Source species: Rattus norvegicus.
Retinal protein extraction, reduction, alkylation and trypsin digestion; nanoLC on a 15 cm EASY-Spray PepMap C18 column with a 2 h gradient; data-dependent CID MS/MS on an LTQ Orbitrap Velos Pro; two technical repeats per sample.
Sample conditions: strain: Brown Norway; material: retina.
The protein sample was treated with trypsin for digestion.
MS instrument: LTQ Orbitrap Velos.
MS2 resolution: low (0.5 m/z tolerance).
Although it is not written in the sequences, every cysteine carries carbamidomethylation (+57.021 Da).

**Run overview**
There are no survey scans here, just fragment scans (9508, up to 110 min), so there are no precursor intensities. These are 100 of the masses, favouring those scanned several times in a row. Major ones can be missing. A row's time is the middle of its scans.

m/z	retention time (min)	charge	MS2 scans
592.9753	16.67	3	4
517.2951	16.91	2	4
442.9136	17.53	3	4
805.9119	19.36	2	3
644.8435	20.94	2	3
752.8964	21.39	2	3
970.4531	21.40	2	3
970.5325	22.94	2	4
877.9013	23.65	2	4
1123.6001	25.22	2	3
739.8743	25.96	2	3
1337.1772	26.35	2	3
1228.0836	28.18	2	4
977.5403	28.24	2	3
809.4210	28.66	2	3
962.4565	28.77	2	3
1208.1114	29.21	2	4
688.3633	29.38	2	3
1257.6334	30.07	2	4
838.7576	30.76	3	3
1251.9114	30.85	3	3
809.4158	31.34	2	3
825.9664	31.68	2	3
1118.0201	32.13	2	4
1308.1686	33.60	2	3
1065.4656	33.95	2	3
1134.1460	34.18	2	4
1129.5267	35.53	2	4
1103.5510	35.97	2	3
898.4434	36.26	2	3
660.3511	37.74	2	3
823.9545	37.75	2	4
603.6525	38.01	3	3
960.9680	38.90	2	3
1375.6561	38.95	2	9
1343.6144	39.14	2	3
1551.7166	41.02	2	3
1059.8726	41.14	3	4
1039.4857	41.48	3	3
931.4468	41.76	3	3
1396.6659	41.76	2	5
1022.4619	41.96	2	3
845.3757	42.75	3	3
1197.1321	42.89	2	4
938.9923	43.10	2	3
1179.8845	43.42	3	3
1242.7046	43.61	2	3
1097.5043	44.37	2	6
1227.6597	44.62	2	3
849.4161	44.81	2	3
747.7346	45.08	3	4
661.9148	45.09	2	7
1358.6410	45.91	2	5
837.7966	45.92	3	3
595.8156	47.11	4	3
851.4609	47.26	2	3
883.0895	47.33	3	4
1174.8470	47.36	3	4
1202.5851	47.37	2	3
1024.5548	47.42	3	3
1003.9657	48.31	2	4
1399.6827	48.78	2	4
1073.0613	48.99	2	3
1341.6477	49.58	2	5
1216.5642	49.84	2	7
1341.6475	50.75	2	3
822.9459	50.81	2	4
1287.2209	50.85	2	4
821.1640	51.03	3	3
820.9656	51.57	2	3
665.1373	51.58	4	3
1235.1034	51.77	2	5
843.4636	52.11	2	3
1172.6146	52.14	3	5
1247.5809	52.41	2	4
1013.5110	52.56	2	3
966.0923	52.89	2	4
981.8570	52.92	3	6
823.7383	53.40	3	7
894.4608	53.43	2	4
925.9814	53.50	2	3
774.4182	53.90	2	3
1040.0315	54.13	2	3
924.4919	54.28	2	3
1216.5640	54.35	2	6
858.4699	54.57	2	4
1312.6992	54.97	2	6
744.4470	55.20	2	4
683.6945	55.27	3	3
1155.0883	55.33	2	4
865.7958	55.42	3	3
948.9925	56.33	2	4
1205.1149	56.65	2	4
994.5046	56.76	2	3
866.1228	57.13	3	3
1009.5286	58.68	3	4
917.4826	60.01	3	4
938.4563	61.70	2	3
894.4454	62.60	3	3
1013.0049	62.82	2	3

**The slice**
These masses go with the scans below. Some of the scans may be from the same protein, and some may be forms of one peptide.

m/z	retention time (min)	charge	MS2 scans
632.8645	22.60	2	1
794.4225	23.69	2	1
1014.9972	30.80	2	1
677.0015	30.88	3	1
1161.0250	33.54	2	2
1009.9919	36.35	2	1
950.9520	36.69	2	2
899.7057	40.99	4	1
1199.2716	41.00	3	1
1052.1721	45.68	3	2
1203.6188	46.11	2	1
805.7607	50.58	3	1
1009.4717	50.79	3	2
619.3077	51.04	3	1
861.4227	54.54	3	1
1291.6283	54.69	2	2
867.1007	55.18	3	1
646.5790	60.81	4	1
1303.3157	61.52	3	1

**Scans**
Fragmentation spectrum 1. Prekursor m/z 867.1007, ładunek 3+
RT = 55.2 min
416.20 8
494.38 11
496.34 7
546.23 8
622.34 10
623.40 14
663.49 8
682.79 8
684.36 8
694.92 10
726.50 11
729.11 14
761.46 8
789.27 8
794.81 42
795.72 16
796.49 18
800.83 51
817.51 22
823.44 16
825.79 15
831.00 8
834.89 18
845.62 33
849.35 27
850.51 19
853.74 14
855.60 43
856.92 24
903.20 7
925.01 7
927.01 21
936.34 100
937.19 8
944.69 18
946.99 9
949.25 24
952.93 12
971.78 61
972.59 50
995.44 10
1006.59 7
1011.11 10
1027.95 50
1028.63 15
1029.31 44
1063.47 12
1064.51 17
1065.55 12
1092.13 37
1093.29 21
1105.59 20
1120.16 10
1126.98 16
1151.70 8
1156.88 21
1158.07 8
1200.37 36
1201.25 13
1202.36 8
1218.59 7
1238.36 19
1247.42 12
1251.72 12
Fragment ions:
494.38 → y4
800.83 → y23^3
849.35 → y8-NH3
850.51 → y8-NH3 iso1
936.34 → y17^2
971.78 → y18^2
1027.95 → y19^2
1063.47 → y20^2
1092.13 → y21^2
1156.88 → y22^2
1200.37 → y23^2
Top candidate: VTSEGALAEM(ox)LGADLQMLSGDPHLK, low; VTSEGALAEMLGADLQM(ox)LSGDPHLK, low
The fragments leave the site open.
Source protein: Retinol-binding protein 3 (Rbp3, G3V8Q4)

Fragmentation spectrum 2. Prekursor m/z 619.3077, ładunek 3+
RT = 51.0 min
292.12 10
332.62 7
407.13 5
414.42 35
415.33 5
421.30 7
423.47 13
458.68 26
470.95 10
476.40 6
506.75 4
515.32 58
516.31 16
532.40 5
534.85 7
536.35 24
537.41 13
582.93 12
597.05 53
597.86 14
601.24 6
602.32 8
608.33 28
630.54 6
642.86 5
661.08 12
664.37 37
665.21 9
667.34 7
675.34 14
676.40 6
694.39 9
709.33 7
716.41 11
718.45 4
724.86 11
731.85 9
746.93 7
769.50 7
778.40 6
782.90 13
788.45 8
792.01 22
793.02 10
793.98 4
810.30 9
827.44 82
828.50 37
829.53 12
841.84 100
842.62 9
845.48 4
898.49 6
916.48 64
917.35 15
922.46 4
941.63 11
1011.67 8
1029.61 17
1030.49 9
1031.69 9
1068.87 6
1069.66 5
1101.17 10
Fragment ions:
414.42 → b8-H2O^2 or y6^2
421.30 → y3
423.47 → b8^2
458.68 → b9^2
470.95 → y7^2
515.32 → b10^2
534.85 → y9^2
536.35 → y4
597.05 → b11^2
661.08 → b12^2
664.37 → y5
665.21 → y5 iso1
675.34 → b6
676.40 → b6 iso1
709.33 → b13-H2O^2
718.45 → b13^2
782.90 → b14-H2O^2 or y14-H2O^2
788.45 → b7
792.01 → y14^2 or b14^2
827.44 → y6
828.50 → y6 iso1
841.84 → b15^2
845.48 → b8
898.49 → b9-H2O
916.48 → b9
917.35 → b9 iso1
922.46 → y7-H2O
1011.67 → y8
1029.61 → b10
1030.49 → b10 iso1
Top candidate: CITGDQLGALYQDFVR, high
Source protein: Gamma-enolase (Eno2, P07323)

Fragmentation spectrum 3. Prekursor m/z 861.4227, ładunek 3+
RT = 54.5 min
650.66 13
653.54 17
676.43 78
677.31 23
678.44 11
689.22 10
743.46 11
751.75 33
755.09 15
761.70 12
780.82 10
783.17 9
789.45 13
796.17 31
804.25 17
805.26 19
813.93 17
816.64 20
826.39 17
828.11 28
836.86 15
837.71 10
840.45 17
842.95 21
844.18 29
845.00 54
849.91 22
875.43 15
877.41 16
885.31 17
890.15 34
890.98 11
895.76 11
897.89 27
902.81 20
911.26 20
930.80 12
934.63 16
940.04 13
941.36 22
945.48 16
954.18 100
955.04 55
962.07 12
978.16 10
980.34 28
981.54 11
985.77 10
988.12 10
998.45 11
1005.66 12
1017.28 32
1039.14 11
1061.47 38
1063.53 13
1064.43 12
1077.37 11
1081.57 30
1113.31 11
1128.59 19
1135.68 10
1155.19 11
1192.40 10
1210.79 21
Fragment ions:
653.54 → y12^2
676.43 → y6
677.31 → y6 iso1
751.75 → y14^2
761.70 → b12^2
796.17 → b6
804.25 → y7
875.43 → y8
877.41 → b7-H2O
890.15 → b15^2
954.18 → b16^2
1061.47 → y10
1063.53 → b8-H2O
1081.57 → b8
Top candidate: EKEFFDVWPVLMGEAQPYSGPR, fairly high
Source protein: Phosphodiesterase (Pde6b, A6KPF9)

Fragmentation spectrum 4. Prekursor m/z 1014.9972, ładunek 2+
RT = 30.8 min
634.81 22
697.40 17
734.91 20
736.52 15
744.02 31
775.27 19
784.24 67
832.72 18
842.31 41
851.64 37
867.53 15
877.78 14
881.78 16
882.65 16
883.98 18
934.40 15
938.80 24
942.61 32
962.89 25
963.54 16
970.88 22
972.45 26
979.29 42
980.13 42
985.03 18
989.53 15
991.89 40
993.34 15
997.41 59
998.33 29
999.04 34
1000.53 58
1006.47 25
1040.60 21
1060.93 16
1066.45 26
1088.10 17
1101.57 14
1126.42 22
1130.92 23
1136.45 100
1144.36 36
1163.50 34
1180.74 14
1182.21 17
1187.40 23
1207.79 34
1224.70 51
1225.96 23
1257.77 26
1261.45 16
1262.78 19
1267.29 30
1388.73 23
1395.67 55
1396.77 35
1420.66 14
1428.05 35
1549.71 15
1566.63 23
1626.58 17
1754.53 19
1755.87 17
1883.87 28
Fragment ions:
784.24 → y13^2
842.31 → y6
979.29 → y7 or b9
1187.40 → b11
1395.67 → y11
1396.77 → y11 iso1
1549.71 → y13-NH3
1566.63 → y13
1754.53 → b15
Top candidate: SFLDGNPTFAHQYFEKK, fairly high
Source protein: Phosphodiesterase (Pde6b, A6KPF9)

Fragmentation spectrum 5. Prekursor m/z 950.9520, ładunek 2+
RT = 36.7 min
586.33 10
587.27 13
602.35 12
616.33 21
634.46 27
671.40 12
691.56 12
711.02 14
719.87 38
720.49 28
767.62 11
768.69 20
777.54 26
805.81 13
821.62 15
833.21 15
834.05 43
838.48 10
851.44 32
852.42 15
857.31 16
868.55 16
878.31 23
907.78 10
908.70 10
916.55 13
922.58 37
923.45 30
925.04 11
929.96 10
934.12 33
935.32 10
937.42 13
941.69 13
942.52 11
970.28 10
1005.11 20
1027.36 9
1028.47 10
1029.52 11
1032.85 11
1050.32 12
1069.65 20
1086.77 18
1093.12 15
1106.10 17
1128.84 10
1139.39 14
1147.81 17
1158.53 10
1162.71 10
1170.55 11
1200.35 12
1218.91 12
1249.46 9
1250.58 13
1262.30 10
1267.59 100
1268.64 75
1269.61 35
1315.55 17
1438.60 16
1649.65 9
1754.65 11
Compared with scan 4, this peptide measures about 128.09 Da lighter. Shared peaks include scan 4's b15. Shifted by that mass, divided by the ion's charge: scan 4's y11 to 1267.59 (y10 here), y13 to 1438.60 (y12 here), y13^2 to 719.87 (y12^2 here).
Fragment ions:
586.33 → y4
616.33 → b6-H2O
634.46 → b6 or y10^2
691.56 → y11^2
719.87 → y12^2
777.54 → y13^2
834.05 → y14^2
851.44 → y6
852.42 → y6 iso1
907.78 → y15^2
922.58 → y7
1050.32 → b10
1069.65 → y8
1170.55 → y9
1250.58 → y10-NH3
1267.59 → y10
1268.64 → y10 iso1
1315.55 → b12
1438.60 → y12
1754.65 → b15
Top candidate: SFLDGNPTFAHQYFEK, high
Source protein: Phosphodiesterase (Pde6b, A6KPF9)

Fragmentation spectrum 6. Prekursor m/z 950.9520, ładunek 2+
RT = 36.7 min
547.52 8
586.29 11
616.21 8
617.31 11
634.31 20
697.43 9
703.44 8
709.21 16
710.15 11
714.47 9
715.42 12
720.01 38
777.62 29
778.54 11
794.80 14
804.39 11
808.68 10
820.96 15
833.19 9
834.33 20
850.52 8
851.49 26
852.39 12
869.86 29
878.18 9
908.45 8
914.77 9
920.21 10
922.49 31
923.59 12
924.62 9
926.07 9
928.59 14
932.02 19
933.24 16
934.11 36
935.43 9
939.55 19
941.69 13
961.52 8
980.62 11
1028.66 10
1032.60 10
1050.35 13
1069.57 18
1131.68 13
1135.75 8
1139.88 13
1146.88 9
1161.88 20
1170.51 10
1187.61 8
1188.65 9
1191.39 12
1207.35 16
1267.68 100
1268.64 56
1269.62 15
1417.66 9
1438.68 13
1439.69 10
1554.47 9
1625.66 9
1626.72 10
Same precursor as scan 5 and at about the same time. Recurring here: scan 5's y6, y7, y8, y9, y10, y12, y12^2 and y13^2.
Fragment ions:
586.29 → y4
616.21 → b6-H2O
617.31 → b6-NH3
634.31 → b6
703.44 → a7
714.47 → y5
720.01 → y12^2
777.62 → y13^2
804.39 → a8 or b14-H2O^2
851.49 → y6
852.39 → y6 iso1
922.49 → y7
923.59 → y7 iso1
961.52 → b9-H2O
1032.60 → b10-H2O
1069.57 → y8
1170.51 → y9
1187.61 → b11
1267.68 → y10
1268.64 → y10 iso1
1438.68 → y12
1439.69 → y12 iso1
1625.66 → b14
1626.72 → b14 iso1
Top candidate: SFLDGNPTFAHQYFEK, high
Source protein: Phosphodiesterase (Pde6b, A6KPF9)

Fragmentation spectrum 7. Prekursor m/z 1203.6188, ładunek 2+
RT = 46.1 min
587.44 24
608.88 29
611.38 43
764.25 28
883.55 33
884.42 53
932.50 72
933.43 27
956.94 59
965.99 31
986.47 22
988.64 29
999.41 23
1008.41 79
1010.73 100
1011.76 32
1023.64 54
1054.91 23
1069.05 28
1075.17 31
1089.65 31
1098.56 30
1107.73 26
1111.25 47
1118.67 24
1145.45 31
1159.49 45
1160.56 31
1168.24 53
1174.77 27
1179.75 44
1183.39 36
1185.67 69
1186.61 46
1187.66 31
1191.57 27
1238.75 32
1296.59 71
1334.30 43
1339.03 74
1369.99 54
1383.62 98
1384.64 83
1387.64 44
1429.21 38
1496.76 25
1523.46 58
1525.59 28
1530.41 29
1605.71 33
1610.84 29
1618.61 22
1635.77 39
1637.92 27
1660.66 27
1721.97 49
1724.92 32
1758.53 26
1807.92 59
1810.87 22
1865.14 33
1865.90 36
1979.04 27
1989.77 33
Fragment ions:
883.55 → y9
932.50 → y19^2
1010.73 → y21^2
1023.64 → b11
1075.17 → y22^2
1098.56 → y11
1191.57 → b13-H2O
1296.59 → y13
1383.62 → y14
1384.64 → y14 iso1
1496.76 → y15
1610.84 → y16 or b17
1810.87 → b19
Top candidate: LSGEGVGPVNISVVTNSLSSGYGGR, fairly high
Source protein: Keratin, type II cytoskeletal 5 (Krt5, Q6P6Q2) (or a close relative), a common contaminant

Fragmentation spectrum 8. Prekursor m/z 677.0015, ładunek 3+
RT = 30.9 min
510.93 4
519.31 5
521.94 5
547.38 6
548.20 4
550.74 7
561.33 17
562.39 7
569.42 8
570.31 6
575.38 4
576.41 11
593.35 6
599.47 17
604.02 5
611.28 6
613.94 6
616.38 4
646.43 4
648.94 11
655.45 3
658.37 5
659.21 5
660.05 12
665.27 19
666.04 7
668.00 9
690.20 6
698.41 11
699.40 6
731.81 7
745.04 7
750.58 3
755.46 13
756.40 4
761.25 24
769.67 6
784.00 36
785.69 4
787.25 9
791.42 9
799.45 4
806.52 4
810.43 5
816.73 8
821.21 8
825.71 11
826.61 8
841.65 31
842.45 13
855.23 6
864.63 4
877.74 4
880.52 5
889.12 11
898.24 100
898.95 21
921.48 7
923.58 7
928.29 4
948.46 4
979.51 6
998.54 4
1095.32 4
Relative to scan 5, this peptide measures about 128.09 Da heavier. Shifted by that mass, divided by the ion's charge: scan 5's y11^2 to 755.46 (y12^2 here), y12^2 to 784.00 (y13^2 here), y13^2 to 841.65 (y14^2 here), y14^2 to 898.24 (y15^2 here).
Fragment ions:
561.33 → y14^3
599.47 → y9^2
698.41 → y11^2
755.46 → y12^2
784.00 → y13^2
841.65 → y14^2
889.12 → y15-H2O^2
898.24 → y15^2
Top candidate: SFLDGNPTFAHQYFEKK, high
Source protein: Phosphodiesterase (Pde6b, A6KPF9)

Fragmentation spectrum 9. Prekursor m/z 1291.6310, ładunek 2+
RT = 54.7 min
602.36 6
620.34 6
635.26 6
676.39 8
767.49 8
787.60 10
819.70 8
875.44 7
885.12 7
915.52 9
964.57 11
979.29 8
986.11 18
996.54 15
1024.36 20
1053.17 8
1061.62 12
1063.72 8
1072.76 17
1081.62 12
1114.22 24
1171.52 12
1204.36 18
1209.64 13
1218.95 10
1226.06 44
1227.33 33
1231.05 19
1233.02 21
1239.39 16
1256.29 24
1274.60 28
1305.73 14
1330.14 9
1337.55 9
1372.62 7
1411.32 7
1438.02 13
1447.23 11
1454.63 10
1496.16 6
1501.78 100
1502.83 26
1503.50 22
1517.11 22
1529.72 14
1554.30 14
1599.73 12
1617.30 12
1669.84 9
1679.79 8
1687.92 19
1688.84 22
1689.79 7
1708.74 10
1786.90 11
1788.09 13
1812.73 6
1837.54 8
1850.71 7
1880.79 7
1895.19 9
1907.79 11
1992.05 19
The same neutral mass as scan 3, at another charge and at about the same time. Recurring here: that scan's b8, y6, y8 and y10.
Fragment ions:
676.39 → y6
875.44 → y8
885.12 → y16-H2O^2
1061.62 → y10
1063.72 → b8-H2O
1081.62 → b8
1227.33 → y21^2
1305.73 → y12
1372.62 → b11-H2O
1501.78 → y14
1502.83 → y14 iso1
1669.84 → y15-H2O
1679.79 → a14
1687.92 → y15
1688.84 → y15 iso1
1786.90 → y16
1788.09 → y16 iso1
Top candidate: EKEFFDVWPVLMGEAQPYSGPR, fairly high
Source protein: Phosphodiesterase (Pde6b, A6KPF9)

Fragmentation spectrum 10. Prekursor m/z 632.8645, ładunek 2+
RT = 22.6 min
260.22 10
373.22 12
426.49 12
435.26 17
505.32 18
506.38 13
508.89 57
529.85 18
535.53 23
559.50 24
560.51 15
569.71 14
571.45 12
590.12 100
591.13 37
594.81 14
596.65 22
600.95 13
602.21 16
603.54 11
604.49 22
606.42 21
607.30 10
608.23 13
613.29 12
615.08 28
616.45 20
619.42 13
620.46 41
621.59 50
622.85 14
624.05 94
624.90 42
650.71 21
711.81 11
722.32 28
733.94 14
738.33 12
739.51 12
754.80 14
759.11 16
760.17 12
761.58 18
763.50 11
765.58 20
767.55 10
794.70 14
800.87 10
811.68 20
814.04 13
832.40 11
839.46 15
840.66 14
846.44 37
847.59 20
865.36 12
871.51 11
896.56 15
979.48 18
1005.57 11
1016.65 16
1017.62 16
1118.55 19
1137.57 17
Fragment ions:
260.22 → y2
373.22 → y3
508.89 → y9^2
559.50 → y10^2
624.05 → precursor-H2O^2
763.50 → b7
846.44 → y7
847.59 → y7 iso1
1005.57 → b9
1016.65 → y9
1118.55 → b10
Top candidate: FTGLSKEELLK, fairly high
Source protein: Amino acid transporter heavy chain SLC3A2 (Slc3a2, Q794F9)

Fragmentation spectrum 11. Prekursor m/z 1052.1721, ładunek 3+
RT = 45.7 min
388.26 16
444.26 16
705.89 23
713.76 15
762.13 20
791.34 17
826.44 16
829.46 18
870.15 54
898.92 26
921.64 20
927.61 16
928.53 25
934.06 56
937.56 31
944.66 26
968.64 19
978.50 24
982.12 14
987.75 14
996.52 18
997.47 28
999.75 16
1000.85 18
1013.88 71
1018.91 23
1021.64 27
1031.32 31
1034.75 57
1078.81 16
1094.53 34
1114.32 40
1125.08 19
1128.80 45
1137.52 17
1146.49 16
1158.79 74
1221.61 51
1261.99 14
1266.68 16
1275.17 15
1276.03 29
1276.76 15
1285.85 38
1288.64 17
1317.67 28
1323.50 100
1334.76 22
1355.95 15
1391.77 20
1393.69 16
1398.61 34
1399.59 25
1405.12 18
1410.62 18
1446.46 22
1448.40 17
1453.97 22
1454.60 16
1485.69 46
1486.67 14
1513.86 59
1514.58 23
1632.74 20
Fragment ions:
762.13 → b13^2
826.44 → b14-H2O^2
829.46 → b7
870.15 → b15-H2O^2
927.61 → b16^2
928.53 → b8
934.06 → y16^2
968.64 → y8
1000.85 → b17^2
1013.88 → y17^2
1078.81 → y18^2
1114.32 → y19^2
1128.80 → b10
1137.52 → y10-NH3
1158.79 → b20^2
1288.64 → b11
1323.50 → b23^2
1334.76 → y23^2
1391.77 → y24^2
1398.61 → y12
1399.59 → y12 iso1
1405.12 → b24^2
1448.40 → y25^2
1454.60 → b25^2
1485.69 → y13
1486.67 → y13 iso1
1513.86 → y26^2
1632.74 → y14
Top candidate: KMINVQDVAECPHFSPFADELTDYVTK, high
Source protein: Phosphodiesterase (Pde6b, A6KPF9)

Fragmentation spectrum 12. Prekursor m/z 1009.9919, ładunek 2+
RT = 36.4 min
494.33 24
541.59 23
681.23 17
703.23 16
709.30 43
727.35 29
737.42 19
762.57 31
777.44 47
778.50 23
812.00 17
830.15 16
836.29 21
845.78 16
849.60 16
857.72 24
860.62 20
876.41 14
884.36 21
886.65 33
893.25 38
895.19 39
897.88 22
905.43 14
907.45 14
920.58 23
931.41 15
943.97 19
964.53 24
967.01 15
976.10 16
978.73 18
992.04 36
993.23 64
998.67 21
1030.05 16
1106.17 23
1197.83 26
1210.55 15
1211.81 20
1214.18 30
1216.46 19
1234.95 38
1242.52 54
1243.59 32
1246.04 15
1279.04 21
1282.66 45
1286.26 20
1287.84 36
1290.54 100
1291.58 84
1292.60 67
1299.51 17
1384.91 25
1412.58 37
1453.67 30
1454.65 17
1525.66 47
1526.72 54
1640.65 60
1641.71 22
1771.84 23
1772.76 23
Fragment ions:
703.23 → y6-NH3
777.44 → y7
778.50 → y7 iso1
836.29 → y14^2
876.41 → y8
893.25 → b7
1242.52 → b10
1243.59 → b10 iso1
1282.66 → y11
1299.51 → b11
1412.58 → b12
1525.66 → b13
1526.72 → b13 iso1
1640.65 → b14
1641.71 → b14 iso1
1771.84 → b15
1772.76 → b15 iso1
Top candidate: AYLNCDRYSVGLLDMTK, high
Source protein: Phosphodiesterase (Pde6b, A6KPF9)

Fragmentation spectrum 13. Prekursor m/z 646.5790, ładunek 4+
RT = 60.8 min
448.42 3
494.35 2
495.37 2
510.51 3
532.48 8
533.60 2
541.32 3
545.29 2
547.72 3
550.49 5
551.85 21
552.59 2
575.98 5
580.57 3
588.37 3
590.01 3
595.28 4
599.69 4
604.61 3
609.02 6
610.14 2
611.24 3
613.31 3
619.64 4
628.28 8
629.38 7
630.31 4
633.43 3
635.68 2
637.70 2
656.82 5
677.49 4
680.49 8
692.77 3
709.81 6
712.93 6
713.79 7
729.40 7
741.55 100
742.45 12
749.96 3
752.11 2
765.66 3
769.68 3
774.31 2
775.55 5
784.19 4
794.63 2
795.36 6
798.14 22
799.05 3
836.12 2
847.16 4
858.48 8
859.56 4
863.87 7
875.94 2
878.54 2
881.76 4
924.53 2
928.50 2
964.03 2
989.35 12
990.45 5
Fragment ions:
532.48 → y15^3
545.29 → b6
551.85 → b11^2
729.40 → b8
741.55 → y14^2
798.14 → y15^2
858.48 → b9
989.35 → b10
990.45 → b10 iso1
Top candidate: VTSEGALAEMLGADLQMLSGDPHLK, high
Source protein: Retinol-binding protein 3 (Rbp3, G3V8Q4)

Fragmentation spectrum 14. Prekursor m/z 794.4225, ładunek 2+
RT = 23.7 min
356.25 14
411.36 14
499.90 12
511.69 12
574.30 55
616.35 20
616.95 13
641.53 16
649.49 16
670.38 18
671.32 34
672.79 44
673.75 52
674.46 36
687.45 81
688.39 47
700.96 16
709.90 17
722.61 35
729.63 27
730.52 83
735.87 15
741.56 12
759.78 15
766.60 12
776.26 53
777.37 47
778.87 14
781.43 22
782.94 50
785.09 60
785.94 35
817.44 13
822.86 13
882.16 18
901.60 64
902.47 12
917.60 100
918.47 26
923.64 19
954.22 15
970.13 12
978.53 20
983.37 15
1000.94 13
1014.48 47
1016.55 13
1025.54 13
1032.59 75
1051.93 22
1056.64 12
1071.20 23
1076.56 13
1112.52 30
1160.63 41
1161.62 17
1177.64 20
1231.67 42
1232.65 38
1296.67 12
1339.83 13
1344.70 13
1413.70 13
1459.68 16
Fragment ions:
411.36 → y3 or b4-NH3
574.30 → y4
616.35 → y10^2
670.38 → y5-NH3
671.32 → b6
672.79 → y11^2
687.45 → y5
688.39 → y5 iso1
730.52 → y12^2
901.60 → b8
902.47 → b8 iso1
917.60 → y7
918.47 → y7 iso1
1014.48 → b9
1032.59 → y8
1160.63 → y9
1161.62 → y9 iso1
1177.64 → b10
1231.67 → y10
1232.65 → y10 iso1
1296.67 → b11-H2O
1344.70 → y11
1413.70 → b12
1459.68 → y12
Top candidate: KDIAQDMVLYHVR, high
Source protein: Phosphodiesterase (Pde6b, A6KPF9)

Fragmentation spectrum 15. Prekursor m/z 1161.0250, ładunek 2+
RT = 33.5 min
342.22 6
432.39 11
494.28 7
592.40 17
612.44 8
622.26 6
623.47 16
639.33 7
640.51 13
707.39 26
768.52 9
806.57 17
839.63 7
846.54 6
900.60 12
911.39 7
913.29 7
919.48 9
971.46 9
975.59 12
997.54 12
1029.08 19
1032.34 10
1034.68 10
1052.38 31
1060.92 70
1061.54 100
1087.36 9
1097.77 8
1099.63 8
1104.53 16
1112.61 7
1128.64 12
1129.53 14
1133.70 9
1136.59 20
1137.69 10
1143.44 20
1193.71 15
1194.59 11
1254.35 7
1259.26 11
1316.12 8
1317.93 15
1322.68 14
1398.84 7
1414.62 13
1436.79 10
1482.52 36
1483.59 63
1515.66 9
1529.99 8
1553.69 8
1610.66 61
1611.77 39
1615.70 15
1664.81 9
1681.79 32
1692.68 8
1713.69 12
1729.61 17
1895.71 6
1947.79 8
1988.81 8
Fragment ions:
432.39 → y4
592.40 → y5
612.44 → a6
622.26 → b6-H2O
623.47 → b6-NH3
640.51 → b6
707.39 → y6
768.52 → b8
806.57 → y7
839.63 → b9
919.48 → y8
971.46 → a10
1060.92 → y20^2
1104.53 → y21^2
1128.64 → b11
1136.59 → y10
1137.69 → y10 iso1
1193.71 → y11
1194.59 → y11 iso1
1322.68 → y12
1482.52 → y13
1515.66 → b15
1553.69 → y14
1610.66 → y15
1611.77 → y15 iso1
1664.81 → y16-NH3
1681.79 → y16
1729.61 → b17
Top candidate: LSPENVAGACEGGCLVDCGSLR, high
Source protein: Phosphodiesterase (Pde6b, A6KPF9)

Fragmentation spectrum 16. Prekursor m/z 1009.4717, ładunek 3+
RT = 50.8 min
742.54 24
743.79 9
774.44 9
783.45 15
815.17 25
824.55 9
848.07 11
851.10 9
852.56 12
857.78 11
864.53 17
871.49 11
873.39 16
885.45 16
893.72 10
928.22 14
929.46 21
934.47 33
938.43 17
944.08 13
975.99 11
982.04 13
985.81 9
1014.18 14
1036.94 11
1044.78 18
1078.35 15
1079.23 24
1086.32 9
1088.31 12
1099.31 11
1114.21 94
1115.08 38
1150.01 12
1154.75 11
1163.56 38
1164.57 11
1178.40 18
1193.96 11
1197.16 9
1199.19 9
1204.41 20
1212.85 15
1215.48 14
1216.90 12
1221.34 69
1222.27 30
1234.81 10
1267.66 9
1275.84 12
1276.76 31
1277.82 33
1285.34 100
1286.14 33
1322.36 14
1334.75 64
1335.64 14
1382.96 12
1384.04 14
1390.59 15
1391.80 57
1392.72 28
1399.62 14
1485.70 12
Relative to scan 11, the neutral mass is about 128.10 Da lighter. The peaks in common include scan 11's y13, y17^2, y19^2, y23^2 and y24^2.
Fragment ions:
815.17 → b14^2
871.49 → b8
885.45 → y15^2
1014.18 → y17^2
1114.21 → y19^2
1154.75 → y10 or y20-H2O^2
1163.56 → y20^2
1221.34 → y21^2
1285.34 → y22^2
1334.75 → y23^2
1391.80 → y24^2
1485.70 → y13
Top candidate: MINVQDVAECPHFSPFADELTDYVTK, high
Source protein: Phosphodiesterase (Pde6b, A6KPF9)

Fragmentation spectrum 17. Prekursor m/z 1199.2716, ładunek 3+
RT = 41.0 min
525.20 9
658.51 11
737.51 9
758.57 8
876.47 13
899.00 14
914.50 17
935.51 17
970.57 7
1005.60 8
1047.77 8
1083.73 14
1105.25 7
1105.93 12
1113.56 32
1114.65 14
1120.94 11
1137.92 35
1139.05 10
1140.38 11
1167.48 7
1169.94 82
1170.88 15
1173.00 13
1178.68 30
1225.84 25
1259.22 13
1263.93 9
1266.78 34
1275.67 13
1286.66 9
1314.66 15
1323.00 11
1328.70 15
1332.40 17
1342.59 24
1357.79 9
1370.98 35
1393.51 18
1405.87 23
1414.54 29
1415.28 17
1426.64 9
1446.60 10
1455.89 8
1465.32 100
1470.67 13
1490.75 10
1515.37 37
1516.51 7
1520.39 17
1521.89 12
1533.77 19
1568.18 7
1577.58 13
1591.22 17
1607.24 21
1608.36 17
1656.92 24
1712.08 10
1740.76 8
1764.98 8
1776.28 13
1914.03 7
Fragment ions:
658.51 → y6
758.57 → y13^2
876.47 → y15^2 or y22^3
970.57 → b11
1047.77 → y9
1105.25 → y30^3
1120.94 → y19^2
1137.92 → y31^3
1167.48 → y10-NH3
1169.94 → y20^2
1342.59 → y23^2
1370.98 → y24^2
1414.54 → y25^2
1455.89 → y26-H2O^2
1520.39 → b28^2
1607.24 → y29^2
1656.92 → y30^2
Top candidate: ALVVGEVTSGGCQPPQTYHVDDTHLYITIPTAR, fairly high
Source protein: Retinol-binding protein 3 (Rbp3, G3V8Q4)

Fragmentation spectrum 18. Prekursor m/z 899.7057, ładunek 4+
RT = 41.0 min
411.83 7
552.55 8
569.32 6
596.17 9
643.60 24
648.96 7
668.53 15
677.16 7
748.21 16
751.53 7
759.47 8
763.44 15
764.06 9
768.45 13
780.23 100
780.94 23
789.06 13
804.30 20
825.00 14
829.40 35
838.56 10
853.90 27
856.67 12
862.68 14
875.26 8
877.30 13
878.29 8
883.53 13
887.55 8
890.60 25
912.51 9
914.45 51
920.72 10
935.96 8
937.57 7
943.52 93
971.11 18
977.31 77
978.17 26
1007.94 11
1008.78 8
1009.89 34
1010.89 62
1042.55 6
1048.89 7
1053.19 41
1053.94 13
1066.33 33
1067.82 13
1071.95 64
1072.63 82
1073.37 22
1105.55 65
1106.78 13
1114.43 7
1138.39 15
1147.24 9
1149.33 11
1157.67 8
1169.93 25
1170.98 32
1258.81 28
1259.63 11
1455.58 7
Fragment ions:
569.32 → b6
643.60 → y11^2
668.53 → b7
751.53 → b8-H2O
780.23 → y20^3
838.56 → b9-H2O
856.67 → b9
943.52 → y25^3
1009.89 → y27^3
1053.19 → y28^3
1071.95 → y29^3
1072.63 → y18^2
1147.24 → b22-H2O^2
1169.93 → y20^2 or y32-H2O^3
1258.81 → b13
1259.63 → b13 iso1
1455.58 → y26-H2O^2
Top candidate: ALVVGEVTSGGCQPPQTYHVDDTHLYITIPTAR, fairly high
Source protein: Retinol-binding protein 3 (Rbp3, G3V8Q4)

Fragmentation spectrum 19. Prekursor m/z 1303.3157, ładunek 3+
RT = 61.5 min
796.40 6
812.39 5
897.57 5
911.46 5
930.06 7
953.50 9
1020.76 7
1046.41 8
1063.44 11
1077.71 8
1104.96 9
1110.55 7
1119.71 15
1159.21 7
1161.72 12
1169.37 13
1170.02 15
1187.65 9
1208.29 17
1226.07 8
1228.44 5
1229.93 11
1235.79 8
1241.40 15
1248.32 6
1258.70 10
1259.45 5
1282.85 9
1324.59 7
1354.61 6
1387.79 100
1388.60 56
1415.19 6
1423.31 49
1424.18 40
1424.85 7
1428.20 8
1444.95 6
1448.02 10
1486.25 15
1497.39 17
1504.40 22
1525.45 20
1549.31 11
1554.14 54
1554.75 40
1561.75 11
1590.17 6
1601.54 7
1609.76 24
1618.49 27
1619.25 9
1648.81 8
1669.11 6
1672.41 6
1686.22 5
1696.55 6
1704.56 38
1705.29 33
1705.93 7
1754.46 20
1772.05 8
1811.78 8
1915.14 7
Fragment ions:
796.40 → y7
911.46 → y8
1046.41 → b11-NH3
1063.44 → b11
1104.96 → y20^2 or b32^3
1169.37 → y21^2
1170.02 → y33^3
1226.07 → y22^2
1241.40 → y35^3
1387.79 → y25^2
1423.31 → y26^2
1525.45 → y28^2
1554.14 → y29^2
1554.75 → b16-NH3
1618.49 → y30^2
1704.56 → y32^2
Top candidate: DATNVGDEGGFAPNILENSEALELVKEAIDKAGYTEK, fairly high
Source protein: Gamma-enolase (Eno2, P07323)

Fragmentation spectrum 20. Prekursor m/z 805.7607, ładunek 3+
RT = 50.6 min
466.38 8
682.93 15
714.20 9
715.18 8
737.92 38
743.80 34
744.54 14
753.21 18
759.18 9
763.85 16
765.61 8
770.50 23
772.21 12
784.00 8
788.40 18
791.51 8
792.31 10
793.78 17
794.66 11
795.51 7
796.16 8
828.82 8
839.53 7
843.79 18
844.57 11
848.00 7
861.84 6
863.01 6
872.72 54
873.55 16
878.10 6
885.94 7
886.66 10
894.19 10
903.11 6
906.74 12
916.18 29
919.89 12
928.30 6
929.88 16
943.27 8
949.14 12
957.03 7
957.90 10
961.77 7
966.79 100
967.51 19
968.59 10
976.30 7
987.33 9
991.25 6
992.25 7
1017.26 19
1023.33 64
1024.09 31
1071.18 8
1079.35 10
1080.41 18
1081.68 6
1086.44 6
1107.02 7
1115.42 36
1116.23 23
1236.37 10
Fragment ions:
466.38 → b5-H2O
743.80 → y13^2 or y21^3
843.79 → y15^2
872.72 → y16^2
916.18 → y17^2
966.79 → y18^2
1023.33 → y19^2
1115.42 → y21^2
Top candidate: SVAILTSGVTAGAAEEFTYIMKR, fairly high
Source protein: Retinol-binding protein 3 (Rbp3, G3V8Q4)

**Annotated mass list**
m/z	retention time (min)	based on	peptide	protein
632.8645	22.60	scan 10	FTGLSKEELLK	Slc3a2
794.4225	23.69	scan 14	KDIAQDMVLYHVR	Pde6b
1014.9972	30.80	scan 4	SFLDGNPTFAHQYFEKK	Pde6b
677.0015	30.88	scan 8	SFLDGNPTFAHQYFEKK	Pde6b
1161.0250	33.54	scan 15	LSPENVAGACEGGCLVDCGSLR	Pde6b
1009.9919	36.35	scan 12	AYLNCDRYSVGLLDMTK	Pde6b
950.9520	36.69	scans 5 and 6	SFLDGNPTFAHQYFEK	Pde6b
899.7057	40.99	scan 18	ALVVGEVTSGGCQPPQTYHVDDTHLYITIPTAR	Rbp3
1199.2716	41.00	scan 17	ALVVGEVTSGGCQPPQTYHVDDTHLYITIPTAR	Rbp3
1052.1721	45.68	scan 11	KMINVQDVAECPHFSPFADELTDYVTK	Pde6b
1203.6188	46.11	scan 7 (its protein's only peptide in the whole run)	LSGEGVGPVNISVVTNSLSSGYGGR	Krt5 (or a close relative), a contaminant (rests on one peptide)
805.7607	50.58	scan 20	SVAILTSGVTAGAAEEFTYIMKR	Rbp3
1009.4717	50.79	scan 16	MINVQDVAECPHFSPFADELTDYVTK	Pde6b
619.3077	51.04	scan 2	CITGDQLGALYQDFVR	Eno2
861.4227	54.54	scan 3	EKEFFDVWPVLMGEAQPYSGPR	Pde6b
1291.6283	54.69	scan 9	EKEFFDVWPVLMGEAQPYSGPR	Pde6b
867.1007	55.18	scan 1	VTSEGALAEM(ox)LGADLQMLSGDPHLK (site uncertain)	Rbp3
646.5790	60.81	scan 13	VTSEGALAEMLGADLQMLSGDPHLK	Rbp3
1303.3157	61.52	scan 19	DATNVGDEGGFAPNILENSEALELVKEAIDKAGYTEK	Eno2

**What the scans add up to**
- Scans 1, 13, 17, 18 and 20: 3 peptides of Retinol-binding protein 3 (Rbp3, G3V8Q4). These scans cover residues 973-997, 1136-1158 and 1162-1194 of its 1234 residues.
- Scans 2 and 19: 2 peptides of Gamma-enolase (Eno2, P07323). These scans cover residues 203-239 and 270-285 of its 434 residues.
- Scans 3, 4, 5, 6, 8, 9, 11, 12, 14, 15 and 16: 8 peptides of Phosphodiesterase (Pde6b, A6KPF9). These scans cover residues 10-48, 147-173, 266-304 and 445-457 of its 856 residues.